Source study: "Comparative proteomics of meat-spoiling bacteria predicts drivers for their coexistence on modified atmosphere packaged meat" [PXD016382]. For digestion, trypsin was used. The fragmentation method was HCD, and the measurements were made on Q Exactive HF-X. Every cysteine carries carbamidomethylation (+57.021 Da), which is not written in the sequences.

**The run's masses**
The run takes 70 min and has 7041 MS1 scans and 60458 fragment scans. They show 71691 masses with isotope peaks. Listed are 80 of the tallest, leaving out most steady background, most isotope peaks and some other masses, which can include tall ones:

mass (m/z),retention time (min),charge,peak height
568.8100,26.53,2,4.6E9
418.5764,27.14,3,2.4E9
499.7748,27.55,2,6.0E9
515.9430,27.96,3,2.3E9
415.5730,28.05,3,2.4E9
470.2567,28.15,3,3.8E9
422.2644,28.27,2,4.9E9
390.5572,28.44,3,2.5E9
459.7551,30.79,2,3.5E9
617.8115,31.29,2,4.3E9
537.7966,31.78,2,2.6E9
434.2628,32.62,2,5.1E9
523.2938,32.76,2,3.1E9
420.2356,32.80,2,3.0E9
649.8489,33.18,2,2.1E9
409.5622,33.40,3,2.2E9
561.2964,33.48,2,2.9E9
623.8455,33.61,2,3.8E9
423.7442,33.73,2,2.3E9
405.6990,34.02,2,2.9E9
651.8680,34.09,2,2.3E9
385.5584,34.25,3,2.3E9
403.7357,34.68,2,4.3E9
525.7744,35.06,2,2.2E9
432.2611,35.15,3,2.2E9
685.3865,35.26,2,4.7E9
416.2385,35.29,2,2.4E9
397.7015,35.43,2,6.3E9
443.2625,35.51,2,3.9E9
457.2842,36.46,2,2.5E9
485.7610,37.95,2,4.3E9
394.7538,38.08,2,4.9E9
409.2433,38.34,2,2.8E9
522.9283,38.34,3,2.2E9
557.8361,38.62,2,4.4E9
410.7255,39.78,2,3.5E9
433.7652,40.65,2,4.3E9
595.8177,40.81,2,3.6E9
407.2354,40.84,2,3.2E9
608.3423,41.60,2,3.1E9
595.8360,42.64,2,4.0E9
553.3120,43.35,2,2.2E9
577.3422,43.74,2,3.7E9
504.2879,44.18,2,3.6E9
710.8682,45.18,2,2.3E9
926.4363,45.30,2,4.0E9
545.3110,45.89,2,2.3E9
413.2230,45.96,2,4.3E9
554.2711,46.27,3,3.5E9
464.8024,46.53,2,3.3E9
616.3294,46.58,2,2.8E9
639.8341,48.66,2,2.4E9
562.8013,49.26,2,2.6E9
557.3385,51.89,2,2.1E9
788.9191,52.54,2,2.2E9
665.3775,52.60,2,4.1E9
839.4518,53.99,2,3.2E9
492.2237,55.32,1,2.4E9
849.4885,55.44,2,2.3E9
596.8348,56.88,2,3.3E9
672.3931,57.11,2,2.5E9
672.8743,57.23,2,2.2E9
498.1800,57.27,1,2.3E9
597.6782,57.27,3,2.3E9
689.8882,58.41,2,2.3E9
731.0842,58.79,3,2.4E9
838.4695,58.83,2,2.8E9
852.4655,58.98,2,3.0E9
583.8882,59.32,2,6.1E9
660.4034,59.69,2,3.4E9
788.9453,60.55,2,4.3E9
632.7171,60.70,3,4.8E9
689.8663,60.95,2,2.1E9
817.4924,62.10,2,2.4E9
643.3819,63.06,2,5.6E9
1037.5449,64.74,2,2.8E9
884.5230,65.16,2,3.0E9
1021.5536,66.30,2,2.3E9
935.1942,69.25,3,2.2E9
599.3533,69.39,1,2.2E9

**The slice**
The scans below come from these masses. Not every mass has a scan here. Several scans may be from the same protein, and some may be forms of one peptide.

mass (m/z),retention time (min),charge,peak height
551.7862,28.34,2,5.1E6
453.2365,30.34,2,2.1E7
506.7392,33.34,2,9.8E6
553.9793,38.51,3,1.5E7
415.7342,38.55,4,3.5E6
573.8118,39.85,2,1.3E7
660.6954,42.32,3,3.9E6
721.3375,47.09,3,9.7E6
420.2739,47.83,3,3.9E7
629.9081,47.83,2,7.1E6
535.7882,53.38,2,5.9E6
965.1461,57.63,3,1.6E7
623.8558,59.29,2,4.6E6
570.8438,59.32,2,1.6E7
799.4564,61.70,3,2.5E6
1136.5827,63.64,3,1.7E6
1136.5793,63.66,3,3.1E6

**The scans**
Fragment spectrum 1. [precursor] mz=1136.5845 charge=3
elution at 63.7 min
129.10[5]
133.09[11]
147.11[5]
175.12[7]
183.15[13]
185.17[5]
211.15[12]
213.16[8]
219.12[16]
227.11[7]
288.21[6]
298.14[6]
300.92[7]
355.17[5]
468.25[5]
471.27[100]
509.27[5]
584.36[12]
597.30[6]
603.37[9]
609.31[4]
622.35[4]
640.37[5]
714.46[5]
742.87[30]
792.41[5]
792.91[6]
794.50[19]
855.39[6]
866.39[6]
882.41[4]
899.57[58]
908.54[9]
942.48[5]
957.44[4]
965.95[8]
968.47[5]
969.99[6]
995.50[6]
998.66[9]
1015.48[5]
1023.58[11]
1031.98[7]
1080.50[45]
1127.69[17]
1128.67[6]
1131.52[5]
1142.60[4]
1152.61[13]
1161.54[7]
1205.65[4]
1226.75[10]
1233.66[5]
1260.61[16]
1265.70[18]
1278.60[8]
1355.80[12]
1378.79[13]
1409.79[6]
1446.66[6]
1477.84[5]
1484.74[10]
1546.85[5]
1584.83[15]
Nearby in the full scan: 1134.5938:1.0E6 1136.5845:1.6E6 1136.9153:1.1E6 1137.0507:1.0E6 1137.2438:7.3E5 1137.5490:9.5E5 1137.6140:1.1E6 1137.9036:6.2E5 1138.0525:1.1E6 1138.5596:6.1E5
Peptide: AVSDFDHLFEVGEGGNGAQVIIEDNPLLPQAR
Conf.: 0.90
Marked peaks:
y1	175.12
y4	471.27
y5	584.36
y7	794.50
y8	908.54
y9	1023.58
y10	1152.61
y11	1265.70
y12	1378.79
y13	1477.84
b10	1161.54
b11	1260.61
b13	1446.66
b17 2+	866.39
b19 2+	965.95
b20 2+	1015.48
b4-H2O	355.17
Probable second peptide in the scan: LPPEGQEMIFYLMDNGGYAK, charge 2, m/z 1137.05; its peaks: y1 147.11, b2 211.15, b8 882.41, b9 995.50, y10 1131.52, y11 1278.60

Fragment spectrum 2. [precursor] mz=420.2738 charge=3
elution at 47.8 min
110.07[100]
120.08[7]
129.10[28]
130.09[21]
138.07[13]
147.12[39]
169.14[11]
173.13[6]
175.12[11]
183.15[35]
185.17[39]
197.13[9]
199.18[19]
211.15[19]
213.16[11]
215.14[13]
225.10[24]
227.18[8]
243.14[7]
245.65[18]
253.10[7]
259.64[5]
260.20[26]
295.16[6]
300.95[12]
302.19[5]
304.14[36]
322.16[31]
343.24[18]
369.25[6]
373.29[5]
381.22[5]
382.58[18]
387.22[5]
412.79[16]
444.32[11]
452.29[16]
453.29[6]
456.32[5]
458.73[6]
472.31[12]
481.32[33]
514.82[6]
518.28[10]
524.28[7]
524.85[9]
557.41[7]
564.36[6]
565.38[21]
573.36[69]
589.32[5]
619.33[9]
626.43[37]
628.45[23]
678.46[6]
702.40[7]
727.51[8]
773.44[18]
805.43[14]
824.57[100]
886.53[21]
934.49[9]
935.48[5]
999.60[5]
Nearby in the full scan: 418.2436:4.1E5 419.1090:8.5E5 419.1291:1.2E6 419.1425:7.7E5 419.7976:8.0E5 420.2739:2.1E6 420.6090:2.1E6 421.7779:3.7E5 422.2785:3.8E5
Peptide: IPSHPVALAILK
Conf.: 0.99
Marked peaks:
y1	147.12
y2	260.20
y3	373.29
y4	444.32
y5	557.41
y6	628.45
y7	727.51
y8	824.57
y8 2+	412.79
y9 2+	481.32
y11 2+	573.36
y11 3+	382.58
b2	211.15
b7	702.40
b9	886.53
y1-H2O	129.10
y1-NH3	130.09
y11-H2O 2+	564.36
a2	183.15
int PV-CO	169.14
int PV	197.13
int IL-CO	199.18
int SH	225.10
int IL	227.18
int PSH-H2O	304.14
int PSH	322.16
int ALAI	369.25
int PVALA	452.29
int PSHPV	518.28
int PVALAI	565.38
int PSHPVA	589.32
imm H	110.07

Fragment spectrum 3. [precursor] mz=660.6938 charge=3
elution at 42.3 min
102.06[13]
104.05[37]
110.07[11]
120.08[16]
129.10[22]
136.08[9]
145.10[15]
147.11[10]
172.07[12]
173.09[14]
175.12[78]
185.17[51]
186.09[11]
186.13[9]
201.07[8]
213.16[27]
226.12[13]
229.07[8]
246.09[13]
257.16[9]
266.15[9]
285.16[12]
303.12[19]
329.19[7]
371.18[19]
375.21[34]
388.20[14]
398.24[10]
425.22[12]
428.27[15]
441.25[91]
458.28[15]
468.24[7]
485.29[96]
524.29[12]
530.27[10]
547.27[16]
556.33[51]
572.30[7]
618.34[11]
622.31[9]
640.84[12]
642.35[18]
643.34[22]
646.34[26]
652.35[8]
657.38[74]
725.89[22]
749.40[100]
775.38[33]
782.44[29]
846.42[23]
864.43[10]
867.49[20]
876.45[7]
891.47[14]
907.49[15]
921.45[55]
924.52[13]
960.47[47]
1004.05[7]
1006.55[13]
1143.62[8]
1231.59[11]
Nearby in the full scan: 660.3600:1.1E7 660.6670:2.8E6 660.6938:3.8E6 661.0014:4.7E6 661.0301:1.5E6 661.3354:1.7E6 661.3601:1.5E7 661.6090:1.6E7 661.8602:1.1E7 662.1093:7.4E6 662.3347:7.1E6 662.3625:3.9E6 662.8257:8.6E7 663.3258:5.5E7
Peptide: MNGLIGIHHVTAITSSAEK picked at isotope +1
Conf.: 0.99
Marked peaks:
y1	147.11
y6	622.31
y9	907.49
y10	1006.55
y11	1143.62
y12 2+	640.84
y14 2+	725.89
y15 2+	782.44
y17 2+	867.49
y18 2+	924.52
b2	246.09
b3	303.12
y1-H2O	129.10
b2-NH3	229.07
imm E	102.06
imm M	104.05
imm H	110.07

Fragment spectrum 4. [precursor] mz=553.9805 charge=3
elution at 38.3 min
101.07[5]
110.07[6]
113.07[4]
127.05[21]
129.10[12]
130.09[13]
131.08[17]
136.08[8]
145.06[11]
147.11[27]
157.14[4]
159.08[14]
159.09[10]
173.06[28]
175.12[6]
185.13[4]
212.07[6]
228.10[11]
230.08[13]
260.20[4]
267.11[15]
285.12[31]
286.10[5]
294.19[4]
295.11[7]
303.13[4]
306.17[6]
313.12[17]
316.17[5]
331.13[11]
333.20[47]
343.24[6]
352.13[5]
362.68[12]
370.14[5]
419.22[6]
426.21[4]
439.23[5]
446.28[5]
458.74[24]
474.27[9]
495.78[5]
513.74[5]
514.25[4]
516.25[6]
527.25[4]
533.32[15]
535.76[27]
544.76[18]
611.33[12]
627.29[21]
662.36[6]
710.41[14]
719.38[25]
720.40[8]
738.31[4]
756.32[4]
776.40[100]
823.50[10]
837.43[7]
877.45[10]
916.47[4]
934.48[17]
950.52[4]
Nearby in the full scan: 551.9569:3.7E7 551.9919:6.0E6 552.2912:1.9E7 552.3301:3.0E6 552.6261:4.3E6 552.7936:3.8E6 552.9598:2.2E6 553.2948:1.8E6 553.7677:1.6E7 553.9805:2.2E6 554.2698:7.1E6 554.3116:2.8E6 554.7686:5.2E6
Peptide: GRPSDNPLIVHVAER
Conf.: 0.90
Marked peaks:
y1	175.12
y4	474.27
y5	611.33
y5 2+	306.17
y6	710.41
y7	823.50
b6	627.29
b7 2+	362.68
b8	837.43
b8 2+	419.22
b9	950.52
imm H	110.07
Probable second peptide in the scan: GDGTGGESIWK, charge 2, m/z 553.77; its peaks: y1 147.11, b2 173.06, b3 230.08, b4 331.13, y2 333.20, y3 446.28, y4 533.32, y5 662.36, y6 719.38, y7 776.40, y8 877.45, y9 934.48

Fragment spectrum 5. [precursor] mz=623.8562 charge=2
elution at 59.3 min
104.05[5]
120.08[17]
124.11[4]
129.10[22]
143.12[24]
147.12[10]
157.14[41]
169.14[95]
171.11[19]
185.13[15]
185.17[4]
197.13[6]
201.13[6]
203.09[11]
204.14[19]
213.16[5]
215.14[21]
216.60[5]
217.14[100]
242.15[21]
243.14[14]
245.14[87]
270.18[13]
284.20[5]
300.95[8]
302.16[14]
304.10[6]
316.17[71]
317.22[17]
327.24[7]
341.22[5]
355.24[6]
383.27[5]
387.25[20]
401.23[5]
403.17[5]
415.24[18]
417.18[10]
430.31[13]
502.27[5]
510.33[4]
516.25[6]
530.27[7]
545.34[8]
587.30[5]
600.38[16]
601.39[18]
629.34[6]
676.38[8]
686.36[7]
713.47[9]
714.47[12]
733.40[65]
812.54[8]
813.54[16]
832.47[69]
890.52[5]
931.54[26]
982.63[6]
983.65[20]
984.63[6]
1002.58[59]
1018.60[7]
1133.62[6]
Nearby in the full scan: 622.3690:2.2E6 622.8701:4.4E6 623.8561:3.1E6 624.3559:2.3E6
Peptide: LMAVVGMDLLGK
Conf.: 0.99
Marked peaks:
y1	147.12
y2	204.14
y3	317.22
y4	430.31
y5	545.34
y6	676.38
y7	733.40
y8	832.47
y9	931.54
y10	1002.58
y11	1133.62
b2	245.14
b3	316.17
b4	415.24
y1-H2O	129.10
a2	217.14
a4	387.25
int AV-CO	143.12
int AV	171.11
int MA	203.09
int AVV	270.18
int LLG	284.20
int MAV	302.16
int GMD	304.10
int MAVV	401.23
int VGMD	403.17
int GMDL	417.18
imm M	104.05

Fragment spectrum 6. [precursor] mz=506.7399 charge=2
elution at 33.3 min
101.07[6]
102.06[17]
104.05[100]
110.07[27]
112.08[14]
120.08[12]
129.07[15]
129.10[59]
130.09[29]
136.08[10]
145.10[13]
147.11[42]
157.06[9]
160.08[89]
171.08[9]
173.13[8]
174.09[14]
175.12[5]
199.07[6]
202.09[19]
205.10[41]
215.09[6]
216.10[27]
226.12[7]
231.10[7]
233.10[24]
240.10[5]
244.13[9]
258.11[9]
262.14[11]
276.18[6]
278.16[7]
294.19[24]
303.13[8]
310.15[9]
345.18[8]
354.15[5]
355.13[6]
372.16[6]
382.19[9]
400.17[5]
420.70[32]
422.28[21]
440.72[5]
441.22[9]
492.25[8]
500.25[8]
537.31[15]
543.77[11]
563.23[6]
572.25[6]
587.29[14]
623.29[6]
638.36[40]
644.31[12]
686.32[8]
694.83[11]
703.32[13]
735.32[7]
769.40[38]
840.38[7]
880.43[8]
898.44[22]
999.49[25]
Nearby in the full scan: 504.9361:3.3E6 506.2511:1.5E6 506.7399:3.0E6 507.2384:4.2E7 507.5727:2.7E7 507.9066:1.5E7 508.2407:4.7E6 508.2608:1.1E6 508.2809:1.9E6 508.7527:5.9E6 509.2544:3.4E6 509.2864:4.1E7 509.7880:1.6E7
Peptide: TAHFDYMK
Conf.: 0.99
Marked peaks:
y1	147.11
y2	278.16
y3	441.22
y5	703.32
y6	840.38
y6 2+	420.70
b3	310.15
b5	572.25
b6	735.32
y1-H2O	129.10
y1-NH3	130.09
a2	145.10
int HFD	400.17
int HFDY	563.23
imm M	104.05
imm H	110.07
imm F	120.08
imm Y	136.08
Probable second peptide in the scan: MTNSSTEMTDKFK, charge 3, m/z 507.24; its peaks: b2 233.10, y2 294.19, y3 422.28, y4 537.31, y5 638.36, y6 769.40, y7 898.44, y8 999.49

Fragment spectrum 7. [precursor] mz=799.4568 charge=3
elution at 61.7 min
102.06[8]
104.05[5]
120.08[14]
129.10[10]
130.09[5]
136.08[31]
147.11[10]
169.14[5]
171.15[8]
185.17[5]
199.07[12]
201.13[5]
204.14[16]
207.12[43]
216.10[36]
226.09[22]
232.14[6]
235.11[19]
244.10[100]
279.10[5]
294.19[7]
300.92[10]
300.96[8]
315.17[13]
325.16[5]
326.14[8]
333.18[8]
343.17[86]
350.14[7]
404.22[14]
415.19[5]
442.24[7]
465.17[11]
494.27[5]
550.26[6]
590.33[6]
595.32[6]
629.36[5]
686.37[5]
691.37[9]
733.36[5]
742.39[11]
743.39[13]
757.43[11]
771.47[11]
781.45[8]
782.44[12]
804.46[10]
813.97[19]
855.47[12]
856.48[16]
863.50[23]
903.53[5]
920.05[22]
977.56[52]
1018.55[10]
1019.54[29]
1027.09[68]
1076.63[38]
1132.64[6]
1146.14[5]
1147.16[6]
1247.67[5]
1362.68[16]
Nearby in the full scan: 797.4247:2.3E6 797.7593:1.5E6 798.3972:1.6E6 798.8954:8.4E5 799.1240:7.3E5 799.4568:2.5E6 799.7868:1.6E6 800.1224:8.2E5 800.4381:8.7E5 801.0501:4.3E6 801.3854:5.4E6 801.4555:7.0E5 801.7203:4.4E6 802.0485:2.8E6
Peptide: NEVVDIVIRPEDLVLTSVAEGK picked at isotope +1
Conf.: 0.99
Marked peaks:
y1	147.11
y2	204.14
y3	333.18
y4	404.22
y6	590.33
y7	691.37
y8	804.46
y9	903.53
y14 2+	757.43
y15 2+	813.97
y16 2+	863.50
y17 2+	920.05
y18 2+	977.56
y19 2+	1027.09
y20 2+	1076.63
b2	244.10
b3	343.17
b4	442.24
y1-H2O	129.10
y1-NH3	130.09
y21-NH3 2+	1132.64
b2-H2O	226.09
b3-H2O	325.16
b3-NH3	326.14
b11-NH3	1247.67
a2	216.10
a3	315.17
imm E	102.06

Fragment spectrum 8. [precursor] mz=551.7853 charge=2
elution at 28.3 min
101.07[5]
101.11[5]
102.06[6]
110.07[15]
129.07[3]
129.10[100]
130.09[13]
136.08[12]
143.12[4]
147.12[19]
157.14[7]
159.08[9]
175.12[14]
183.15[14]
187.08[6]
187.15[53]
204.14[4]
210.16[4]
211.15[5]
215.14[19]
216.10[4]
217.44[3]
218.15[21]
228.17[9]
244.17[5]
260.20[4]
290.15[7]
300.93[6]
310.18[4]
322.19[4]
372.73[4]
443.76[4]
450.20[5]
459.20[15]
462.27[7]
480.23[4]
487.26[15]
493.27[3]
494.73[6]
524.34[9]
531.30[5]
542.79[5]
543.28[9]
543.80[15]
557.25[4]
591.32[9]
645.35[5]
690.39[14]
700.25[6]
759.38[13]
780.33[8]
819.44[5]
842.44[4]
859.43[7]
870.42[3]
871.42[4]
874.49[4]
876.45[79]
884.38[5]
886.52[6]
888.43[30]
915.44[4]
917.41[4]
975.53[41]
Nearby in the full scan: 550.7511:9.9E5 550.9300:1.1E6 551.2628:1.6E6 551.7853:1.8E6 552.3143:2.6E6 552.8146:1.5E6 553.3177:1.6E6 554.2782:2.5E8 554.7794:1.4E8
Peptide: TLENNQIDR
Conf.: 0.98
Marked peaks:
y1	175.12
y2	290.15
y6	759.38
y7	888.43
b2	215.14
y7-H2O	870.42
a2	187.15
imm Q	101.07
imm E	102.06
Probable second peptide in the scan: KVGEVESISR, charge 2, m/z 552.31; its peaks: b2 228.17, y4 462.27, y5 591.32, y6 690.39, y8 876.45, y9 975.53

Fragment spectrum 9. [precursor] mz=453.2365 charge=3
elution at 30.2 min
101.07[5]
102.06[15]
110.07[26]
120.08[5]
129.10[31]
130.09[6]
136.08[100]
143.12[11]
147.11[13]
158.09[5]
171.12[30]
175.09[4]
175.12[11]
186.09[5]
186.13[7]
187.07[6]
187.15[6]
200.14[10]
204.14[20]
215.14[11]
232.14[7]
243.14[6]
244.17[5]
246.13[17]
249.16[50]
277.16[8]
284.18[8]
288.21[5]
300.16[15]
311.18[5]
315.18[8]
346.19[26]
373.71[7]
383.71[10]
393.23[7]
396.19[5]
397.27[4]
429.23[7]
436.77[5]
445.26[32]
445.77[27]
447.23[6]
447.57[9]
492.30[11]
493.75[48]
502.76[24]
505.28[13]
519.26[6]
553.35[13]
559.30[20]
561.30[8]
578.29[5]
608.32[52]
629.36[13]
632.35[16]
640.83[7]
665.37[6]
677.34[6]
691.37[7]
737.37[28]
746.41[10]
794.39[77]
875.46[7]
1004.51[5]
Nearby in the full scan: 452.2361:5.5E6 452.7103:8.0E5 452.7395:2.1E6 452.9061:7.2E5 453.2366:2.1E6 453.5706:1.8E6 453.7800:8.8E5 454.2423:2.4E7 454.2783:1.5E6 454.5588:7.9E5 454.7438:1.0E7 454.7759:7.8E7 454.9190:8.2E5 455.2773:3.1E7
Peptide: QGYGSVHHVAFR
Conf.: 0.99
Marked peaks:
y1	175.12
y3	393.23
y4	492.30
y5	629.36
y5 2+	315.18
y6 2+	383.71
y9 2+	505.28
b2	186.09
a1	101.07
a2	158.09
parent-H2O 3+	447.23
parent-NH3 3+	447.57
imm H	110.07
imm F	120.08
imm Y	136.08

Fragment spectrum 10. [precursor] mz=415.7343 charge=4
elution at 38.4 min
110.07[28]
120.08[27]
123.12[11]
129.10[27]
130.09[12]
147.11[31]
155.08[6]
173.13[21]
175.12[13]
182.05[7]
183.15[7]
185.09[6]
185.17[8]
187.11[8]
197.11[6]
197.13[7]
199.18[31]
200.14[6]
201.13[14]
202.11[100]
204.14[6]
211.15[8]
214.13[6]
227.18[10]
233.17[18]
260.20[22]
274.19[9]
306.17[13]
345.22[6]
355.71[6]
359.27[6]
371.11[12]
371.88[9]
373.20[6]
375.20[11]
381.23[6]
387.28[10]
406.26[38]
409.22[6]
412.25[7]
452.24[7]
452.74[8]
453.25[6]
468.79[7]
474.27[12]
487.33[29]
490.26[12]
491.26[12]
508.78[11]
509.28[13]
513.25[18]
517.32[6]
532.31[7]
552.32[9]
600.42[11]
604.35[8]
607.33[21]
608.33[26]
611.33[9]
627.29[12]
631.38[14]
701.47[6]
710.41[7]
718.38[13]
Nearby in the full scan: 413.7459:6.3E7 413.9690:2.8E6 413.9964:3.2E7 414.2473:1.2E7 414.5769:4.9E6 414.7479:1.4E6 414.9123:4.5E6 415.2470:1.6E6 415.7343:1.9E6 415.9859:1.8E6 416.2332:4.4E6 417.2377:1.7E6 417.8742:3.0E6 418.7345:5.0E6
Same neutral mass as scan 4, at another charge and at about the same time. Shared peaks include that scan's b6, y1, y4, y5, y5 2+ and y6.
Peptide: GRPSDNPLIVHVAER
Conf.: 0.99
Marked peaks:
y1	175.12
y3	375.20
y4	474.27
y5	611.33
y5 2+	306.17
y6	710.41
y6 2+	355.71
y7 2+	412.25
y8 2+	468.79
y9 2+	517.32
y9 3+	345.22
b2	214.13
b5	513.25
b6	627.29
b2-NH3	197.11
imm H	110.07

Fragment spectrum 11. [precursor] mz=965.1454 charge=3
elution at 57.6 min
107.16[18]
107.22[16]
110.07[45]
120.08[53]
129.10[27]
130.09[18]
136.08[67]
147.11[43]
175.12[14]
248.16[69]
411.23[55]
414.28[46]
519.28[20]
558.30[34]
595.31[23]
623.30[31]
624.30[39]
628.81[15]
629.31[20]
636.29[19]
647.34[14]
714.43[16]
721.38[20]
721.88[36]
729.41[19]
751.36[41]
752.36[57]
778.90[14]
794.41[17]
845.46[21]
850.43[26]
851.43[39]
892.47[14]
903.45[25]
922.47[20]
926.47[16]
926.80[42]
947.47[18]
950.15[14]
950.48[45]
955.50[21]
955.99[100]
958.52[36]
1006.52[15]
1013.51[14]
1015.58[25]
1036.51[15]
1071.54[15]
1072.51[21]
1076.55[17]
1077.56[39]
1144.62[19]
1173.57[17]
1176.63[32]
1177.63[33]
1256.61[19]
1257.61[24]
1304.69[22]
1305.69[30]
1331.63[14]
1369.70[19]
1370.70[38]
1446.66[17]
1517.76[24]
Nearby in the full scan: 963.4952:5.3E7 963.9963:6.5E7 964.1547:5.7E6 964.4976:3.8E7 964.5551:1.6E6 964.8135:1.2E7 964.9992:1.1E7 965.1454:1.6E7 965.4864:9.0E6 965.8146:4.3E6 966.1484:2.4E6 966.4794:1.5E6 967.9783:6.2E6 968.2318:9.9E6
Peptide: YTHYAPVAPAYLVDGTTDYFQACIR picked at isotope +1
Conf.: 0.90
Marked peaks:
y1	175.12
y4	519.28
y5	647.34
y6	794.41
y8	1072.51
y9	1173.57
y11	1331.63
y12	1446.66
b5	636.29
b8	903.45
b10	1071.54
y10-H2O	1256.61
y10-H2O 2+	628.81
b16-H2O 2+	851.43
imm H	110.07
imm F	120.08
imm Y	136.08
y10-H2O 2+ iso1	629.31
y10-H2O iso1	1257.61

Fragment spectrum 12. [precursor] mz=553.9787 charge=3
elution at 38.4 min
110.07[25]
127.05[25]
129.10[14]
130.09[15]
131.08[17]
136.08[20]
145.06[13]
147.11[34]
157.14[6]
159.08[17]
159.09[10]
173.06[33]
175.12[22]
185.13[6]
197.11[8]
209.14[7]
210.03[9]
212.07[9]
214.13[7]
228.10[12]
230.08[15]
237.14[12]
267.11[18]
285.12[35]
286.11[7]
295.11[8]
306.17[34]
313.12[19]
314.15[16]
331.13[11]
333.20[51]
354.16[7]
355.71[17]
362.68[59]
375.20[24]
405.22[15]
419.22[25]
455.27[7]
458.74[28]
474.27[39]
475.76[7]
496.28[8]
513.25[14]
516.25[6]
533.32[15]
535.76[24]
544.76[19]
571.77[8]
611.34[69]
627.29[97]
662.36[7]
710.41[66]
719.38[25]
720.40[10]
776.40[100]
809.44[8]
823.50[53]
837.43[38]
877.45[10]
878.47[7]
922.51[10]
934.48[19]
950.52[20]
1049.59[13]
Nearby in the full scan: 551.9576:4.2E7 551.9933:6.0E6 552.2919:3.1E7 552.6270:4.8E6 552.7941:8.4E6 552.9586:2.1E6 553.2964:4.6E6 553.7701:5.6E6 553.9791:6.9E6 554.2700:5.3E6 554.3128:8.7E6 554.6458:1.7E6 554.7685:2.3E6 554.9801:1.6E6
The same precursor as scan 4 and at about the same time. Recurring here: that scan's b8 2+, b9, y1, y4, y5, y5 2+, y6 and y7.
Peptide: GRPSDNPLIVHVAER
Conf.: 0.99
Marked peaks:
y1	175.12
y3	375.20
y4	474.27
y5	611.34
y5 2+	306.17
y6	710.41
y6 2+	355.71
y7	823.50
b2	214.13
b5	513.25
b6	627.29
b6 2+	314.15
b7 2+	362.68
b8	837.43
b8 2+	419.22
b9	950.52
b9 2+	475.76
b10	1049.59
b2-NH3	197.11
b7-NH3 2+	354.16
int VH-CO	209.14
int VH	237.14
imm H	110.07
Probable second peptide in the scan: GDGTGGESIWK, charge 2, m/z 553.77; its peaks: y1 147.11, b2 173.06, b3 230.08, b4 331.13, y2 333.20, y4 533.32, y5 662.36, y6 719.38, y7 776.40, y8 877.45, y9 934.48

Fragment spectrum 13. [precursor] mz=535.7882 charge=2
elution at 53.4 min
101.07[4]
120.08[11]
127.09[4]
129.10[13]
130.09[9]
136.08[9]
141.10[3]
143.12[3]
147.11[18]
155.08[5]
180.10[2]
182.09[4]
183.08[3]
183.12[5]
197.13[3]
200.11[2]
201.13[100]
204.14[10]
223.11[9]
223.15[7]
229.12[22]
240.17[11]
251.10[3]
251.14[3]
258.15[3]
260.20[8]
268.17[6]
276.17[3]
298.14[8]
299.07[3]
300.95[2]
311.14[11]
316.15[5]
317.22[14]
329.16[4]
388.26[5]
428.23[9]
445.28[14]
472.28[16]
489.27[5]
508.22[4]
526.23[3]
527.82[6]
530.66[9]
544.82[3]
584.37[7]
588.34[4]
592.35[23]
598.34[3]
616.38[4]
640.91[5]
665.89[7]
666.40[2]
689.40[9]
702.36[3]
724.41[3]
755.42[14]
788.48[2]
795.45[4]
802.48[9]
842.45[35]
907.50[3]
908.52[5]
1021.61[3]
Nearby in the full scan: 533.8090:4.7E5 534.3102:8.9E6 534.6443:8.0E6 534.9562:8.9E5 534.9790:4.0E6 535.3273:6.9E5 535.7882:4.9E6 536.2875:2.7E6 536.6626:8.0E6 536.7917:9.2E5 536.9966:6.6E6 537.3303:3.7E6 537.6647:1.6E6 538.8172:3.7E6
Peptide: DLSYFGALGK
Conf.: 0.99
Marked peaks:
y1	147.11
y2	204.14
y3	317.22
y4	388.26
y5	445.28
y5 2+	223.15
y6	592.35
y7	755.42
y8	842.45
b2	229.12
b3	316.15
y1-H2O	129.10
y1-NH3	130.09
b3-H2O	298.14
a2	201.13
int SY-CO	223.11
int SY	251.10
imm F	120.08
imm Y	136.08

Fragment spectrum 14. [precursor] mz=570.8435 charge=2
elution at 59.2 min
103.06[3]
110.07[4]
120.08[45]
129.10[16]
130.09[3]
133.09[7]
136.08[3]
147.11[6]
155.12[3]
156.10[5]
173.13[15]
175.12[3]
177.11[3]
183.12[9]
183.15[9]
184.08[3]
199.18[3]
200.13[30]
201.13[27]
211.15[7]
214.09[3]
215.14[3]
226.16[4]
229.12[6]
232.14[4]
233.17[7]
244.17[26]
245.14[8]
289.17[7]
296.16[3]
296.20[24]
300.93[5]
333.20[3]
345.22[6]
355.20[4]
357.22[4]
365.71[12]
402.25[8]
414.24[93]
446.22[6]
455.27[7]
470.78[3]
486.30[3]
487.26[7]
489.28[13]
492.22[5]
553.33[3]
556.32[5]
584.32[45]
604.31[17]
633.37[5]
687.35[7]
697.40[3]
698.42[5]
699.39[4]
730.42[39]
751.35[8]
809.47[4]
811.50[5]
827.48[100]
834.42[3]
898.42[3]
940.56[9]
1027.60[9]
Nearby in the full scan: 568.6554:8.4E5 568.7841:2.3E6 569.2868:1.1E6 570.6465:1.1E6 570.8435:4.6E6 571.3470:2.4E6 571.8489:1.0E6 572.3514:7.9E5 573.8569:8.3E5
Peptide: LSLPPFLEPK
Conf.: 0.99
Marked peaks:
y1	147.11
y2	244.17
y4	486.30
y5	633.37
y6	730.42
y6 2+	365.71
y7	827.48
y7 2+	414.24
y8	940.56
y8 2+	470.78
y9	1027.60
b2	201.13
y1-H2O	129.10
y1-NH3	130.09
y2-H2O	226.16
y3-H2O	355.20
y7-H2O	809.47
b2-H2O	183.12
b3-H2O	296.20
a2	173.13
int LP-CO	183.15
int LP	211.15
int LPPF	455.27
int PFLE	487.26
int PPFLE	584.32
imm F	120.08

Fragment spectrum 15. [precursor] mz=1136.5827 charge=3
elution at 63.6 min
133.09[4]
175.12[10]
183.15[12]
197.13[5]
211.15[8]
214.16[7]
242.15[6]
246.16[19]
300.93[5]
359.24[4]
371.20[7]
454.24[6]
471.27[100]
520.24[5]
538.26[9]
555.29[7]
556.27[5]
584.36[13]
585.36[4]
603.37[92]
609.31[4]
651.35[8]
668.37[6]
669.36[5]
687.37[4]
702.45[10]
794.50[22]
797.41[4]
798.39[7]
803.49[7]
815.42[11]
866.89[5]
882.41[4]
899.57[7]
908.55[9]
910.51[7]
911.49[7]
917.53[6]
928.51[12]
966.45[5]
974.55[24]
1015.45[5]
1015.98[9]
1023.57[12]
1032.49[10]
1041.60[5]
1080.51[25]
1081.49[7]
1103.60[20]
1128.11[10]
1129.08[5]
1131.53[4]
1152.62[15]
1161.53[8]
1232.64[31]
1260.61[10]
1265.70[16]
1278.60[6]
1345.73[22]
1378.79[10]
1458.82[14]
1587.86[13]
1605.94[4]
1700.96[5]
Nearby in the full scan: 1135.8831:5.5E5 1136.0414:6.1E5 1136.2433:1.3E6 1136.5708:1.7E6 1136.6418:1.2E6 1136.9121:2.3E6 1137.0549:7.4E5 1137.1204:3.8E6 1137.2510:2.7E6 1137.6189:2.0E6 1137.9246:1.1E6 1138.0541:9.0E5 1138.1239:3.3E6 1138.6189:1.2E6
The same precursor as scan 1 and at about the same time. The peaks in common include that scan's y4, y5, y7, y8, y9, y10, y11 and y12.
Peptide: AVSDFDHLFEVGEGGNGAQVIIEDNPLLPQAR
Conf.: 0.90
Marked peaks:
y1	175.12
y2	246.16
y4	471.27
y5	584.36
y7	794.50
y8	908.55
y9	1023.57
y10	1152.62
y11	1265.70
y12	1378.79
b5	520.24
b9	1032.49
b10	1161.53
b11	1260.61
y4-NH3	454.24

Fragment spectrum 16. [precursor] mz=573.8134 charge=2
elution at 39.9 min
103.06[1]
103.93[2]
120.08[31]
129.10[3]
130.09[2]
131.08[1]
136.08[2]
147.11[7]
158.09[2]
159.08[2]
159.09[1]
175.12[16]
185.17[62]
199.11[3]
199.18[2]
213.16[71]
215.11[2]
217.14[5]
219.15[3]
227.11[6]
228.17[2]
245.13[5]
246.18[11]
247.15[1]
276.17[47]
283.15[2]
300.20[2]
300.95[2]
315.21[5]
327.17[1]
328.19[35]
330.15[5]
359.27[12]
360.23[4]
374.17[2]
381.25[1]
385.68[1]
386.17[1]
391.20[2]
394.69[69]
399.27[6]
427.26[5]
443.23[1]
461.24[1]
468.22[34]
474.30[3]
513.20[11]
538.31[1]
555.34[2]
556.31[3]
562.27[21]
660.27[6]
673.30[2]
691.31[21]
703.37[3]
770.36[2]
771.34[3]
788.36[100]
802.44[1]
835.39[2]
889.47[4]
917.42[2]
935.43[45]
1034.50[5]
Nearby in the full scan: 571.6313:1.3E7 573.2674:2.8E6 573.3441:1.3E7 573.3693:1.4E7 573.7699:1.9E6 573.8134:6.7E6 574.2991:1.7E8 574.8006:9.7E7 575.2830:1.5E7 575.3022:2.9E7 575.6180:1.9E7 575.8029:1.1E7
Peptide: unidentified

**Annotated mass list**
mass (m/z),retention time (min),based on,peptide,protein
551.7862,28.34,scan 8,TLENNQIDR,rex
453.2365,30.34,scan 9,QGYGSVHHVAFR,mhqA
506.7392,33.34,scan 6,TAHFDYMK,mhqA
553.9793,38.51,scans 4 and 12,GRPSDNPLIVHVAER,Threonylcarbamoyl-AMP synthase (A0A1D2LBU3)
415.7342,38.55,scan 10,GRPSDNPLIVHVAER,Threonylcarbamoyl-AMP synthase (A0A1D2LBU3)
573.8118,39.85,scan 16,not assigned,-
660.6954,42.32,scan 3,MNGLIGIHHVTAITSSAEK picked at isotope +1,mhqA
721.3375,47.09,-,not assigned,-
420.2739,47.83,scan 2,IPSHPVALAILK,Threonylcarbamoyl-AMP synthase (A0A1D2LBU3)
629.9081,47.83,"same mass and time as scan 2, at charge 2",IPSHPVALAILK,Threonylcarbamoyl-AMP synthase (A0A1D2LBU3)
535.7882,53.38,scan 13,DLSYFGALGK,rex
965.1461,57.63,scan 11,YTHYAPVAPAYLVDGTTDYFQACIR picked at isotope +1,Threonylcarbamoyl-AMP synthase (A0A1D2LBU3)
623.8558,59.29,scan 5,LMAVVGMDLLGK,rex
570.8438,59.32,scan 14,LSLPPFLEPK,mhqA
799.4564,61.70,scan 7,NEVVDIVIRPEDLVLTSVAEGK picked at isotope +1,potA
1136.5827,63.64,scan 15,AVSDFDHLFEVGEGGNGAQVIIEDNPLLPQAR,mhqA
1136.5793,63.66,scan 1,AVSDFDHLFEVGEGGNGAQVIIEDNPLLPQAR,mhqA

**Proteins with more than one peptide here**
- Scans 1, 3, 6, 9, 14 and 15: 5 peptides of Hydroquinone-specific extradiol dioxygenase (mhqA, A0A2X0RZK8). These scans cover residues 1-19, 165-172, 185-228 and 293-302 of its 325 residues.
- Scans 2, 4, 10, 11 and 12: 3 peptides of Threonylcarbamoyl-AMP synthase (CNY62_06860, A0A1D2LBU3). These scans cover residues 60-74, 126-137 and 235-259 of its 349 residues.
- Scans 5, 8 and 13: 3 peptides of Redox-sensing transcriptional repressor Rex (rex, A0A291BVY3). These scans cover residues 25-33, 53-62 and 87-98 of its 221 residues.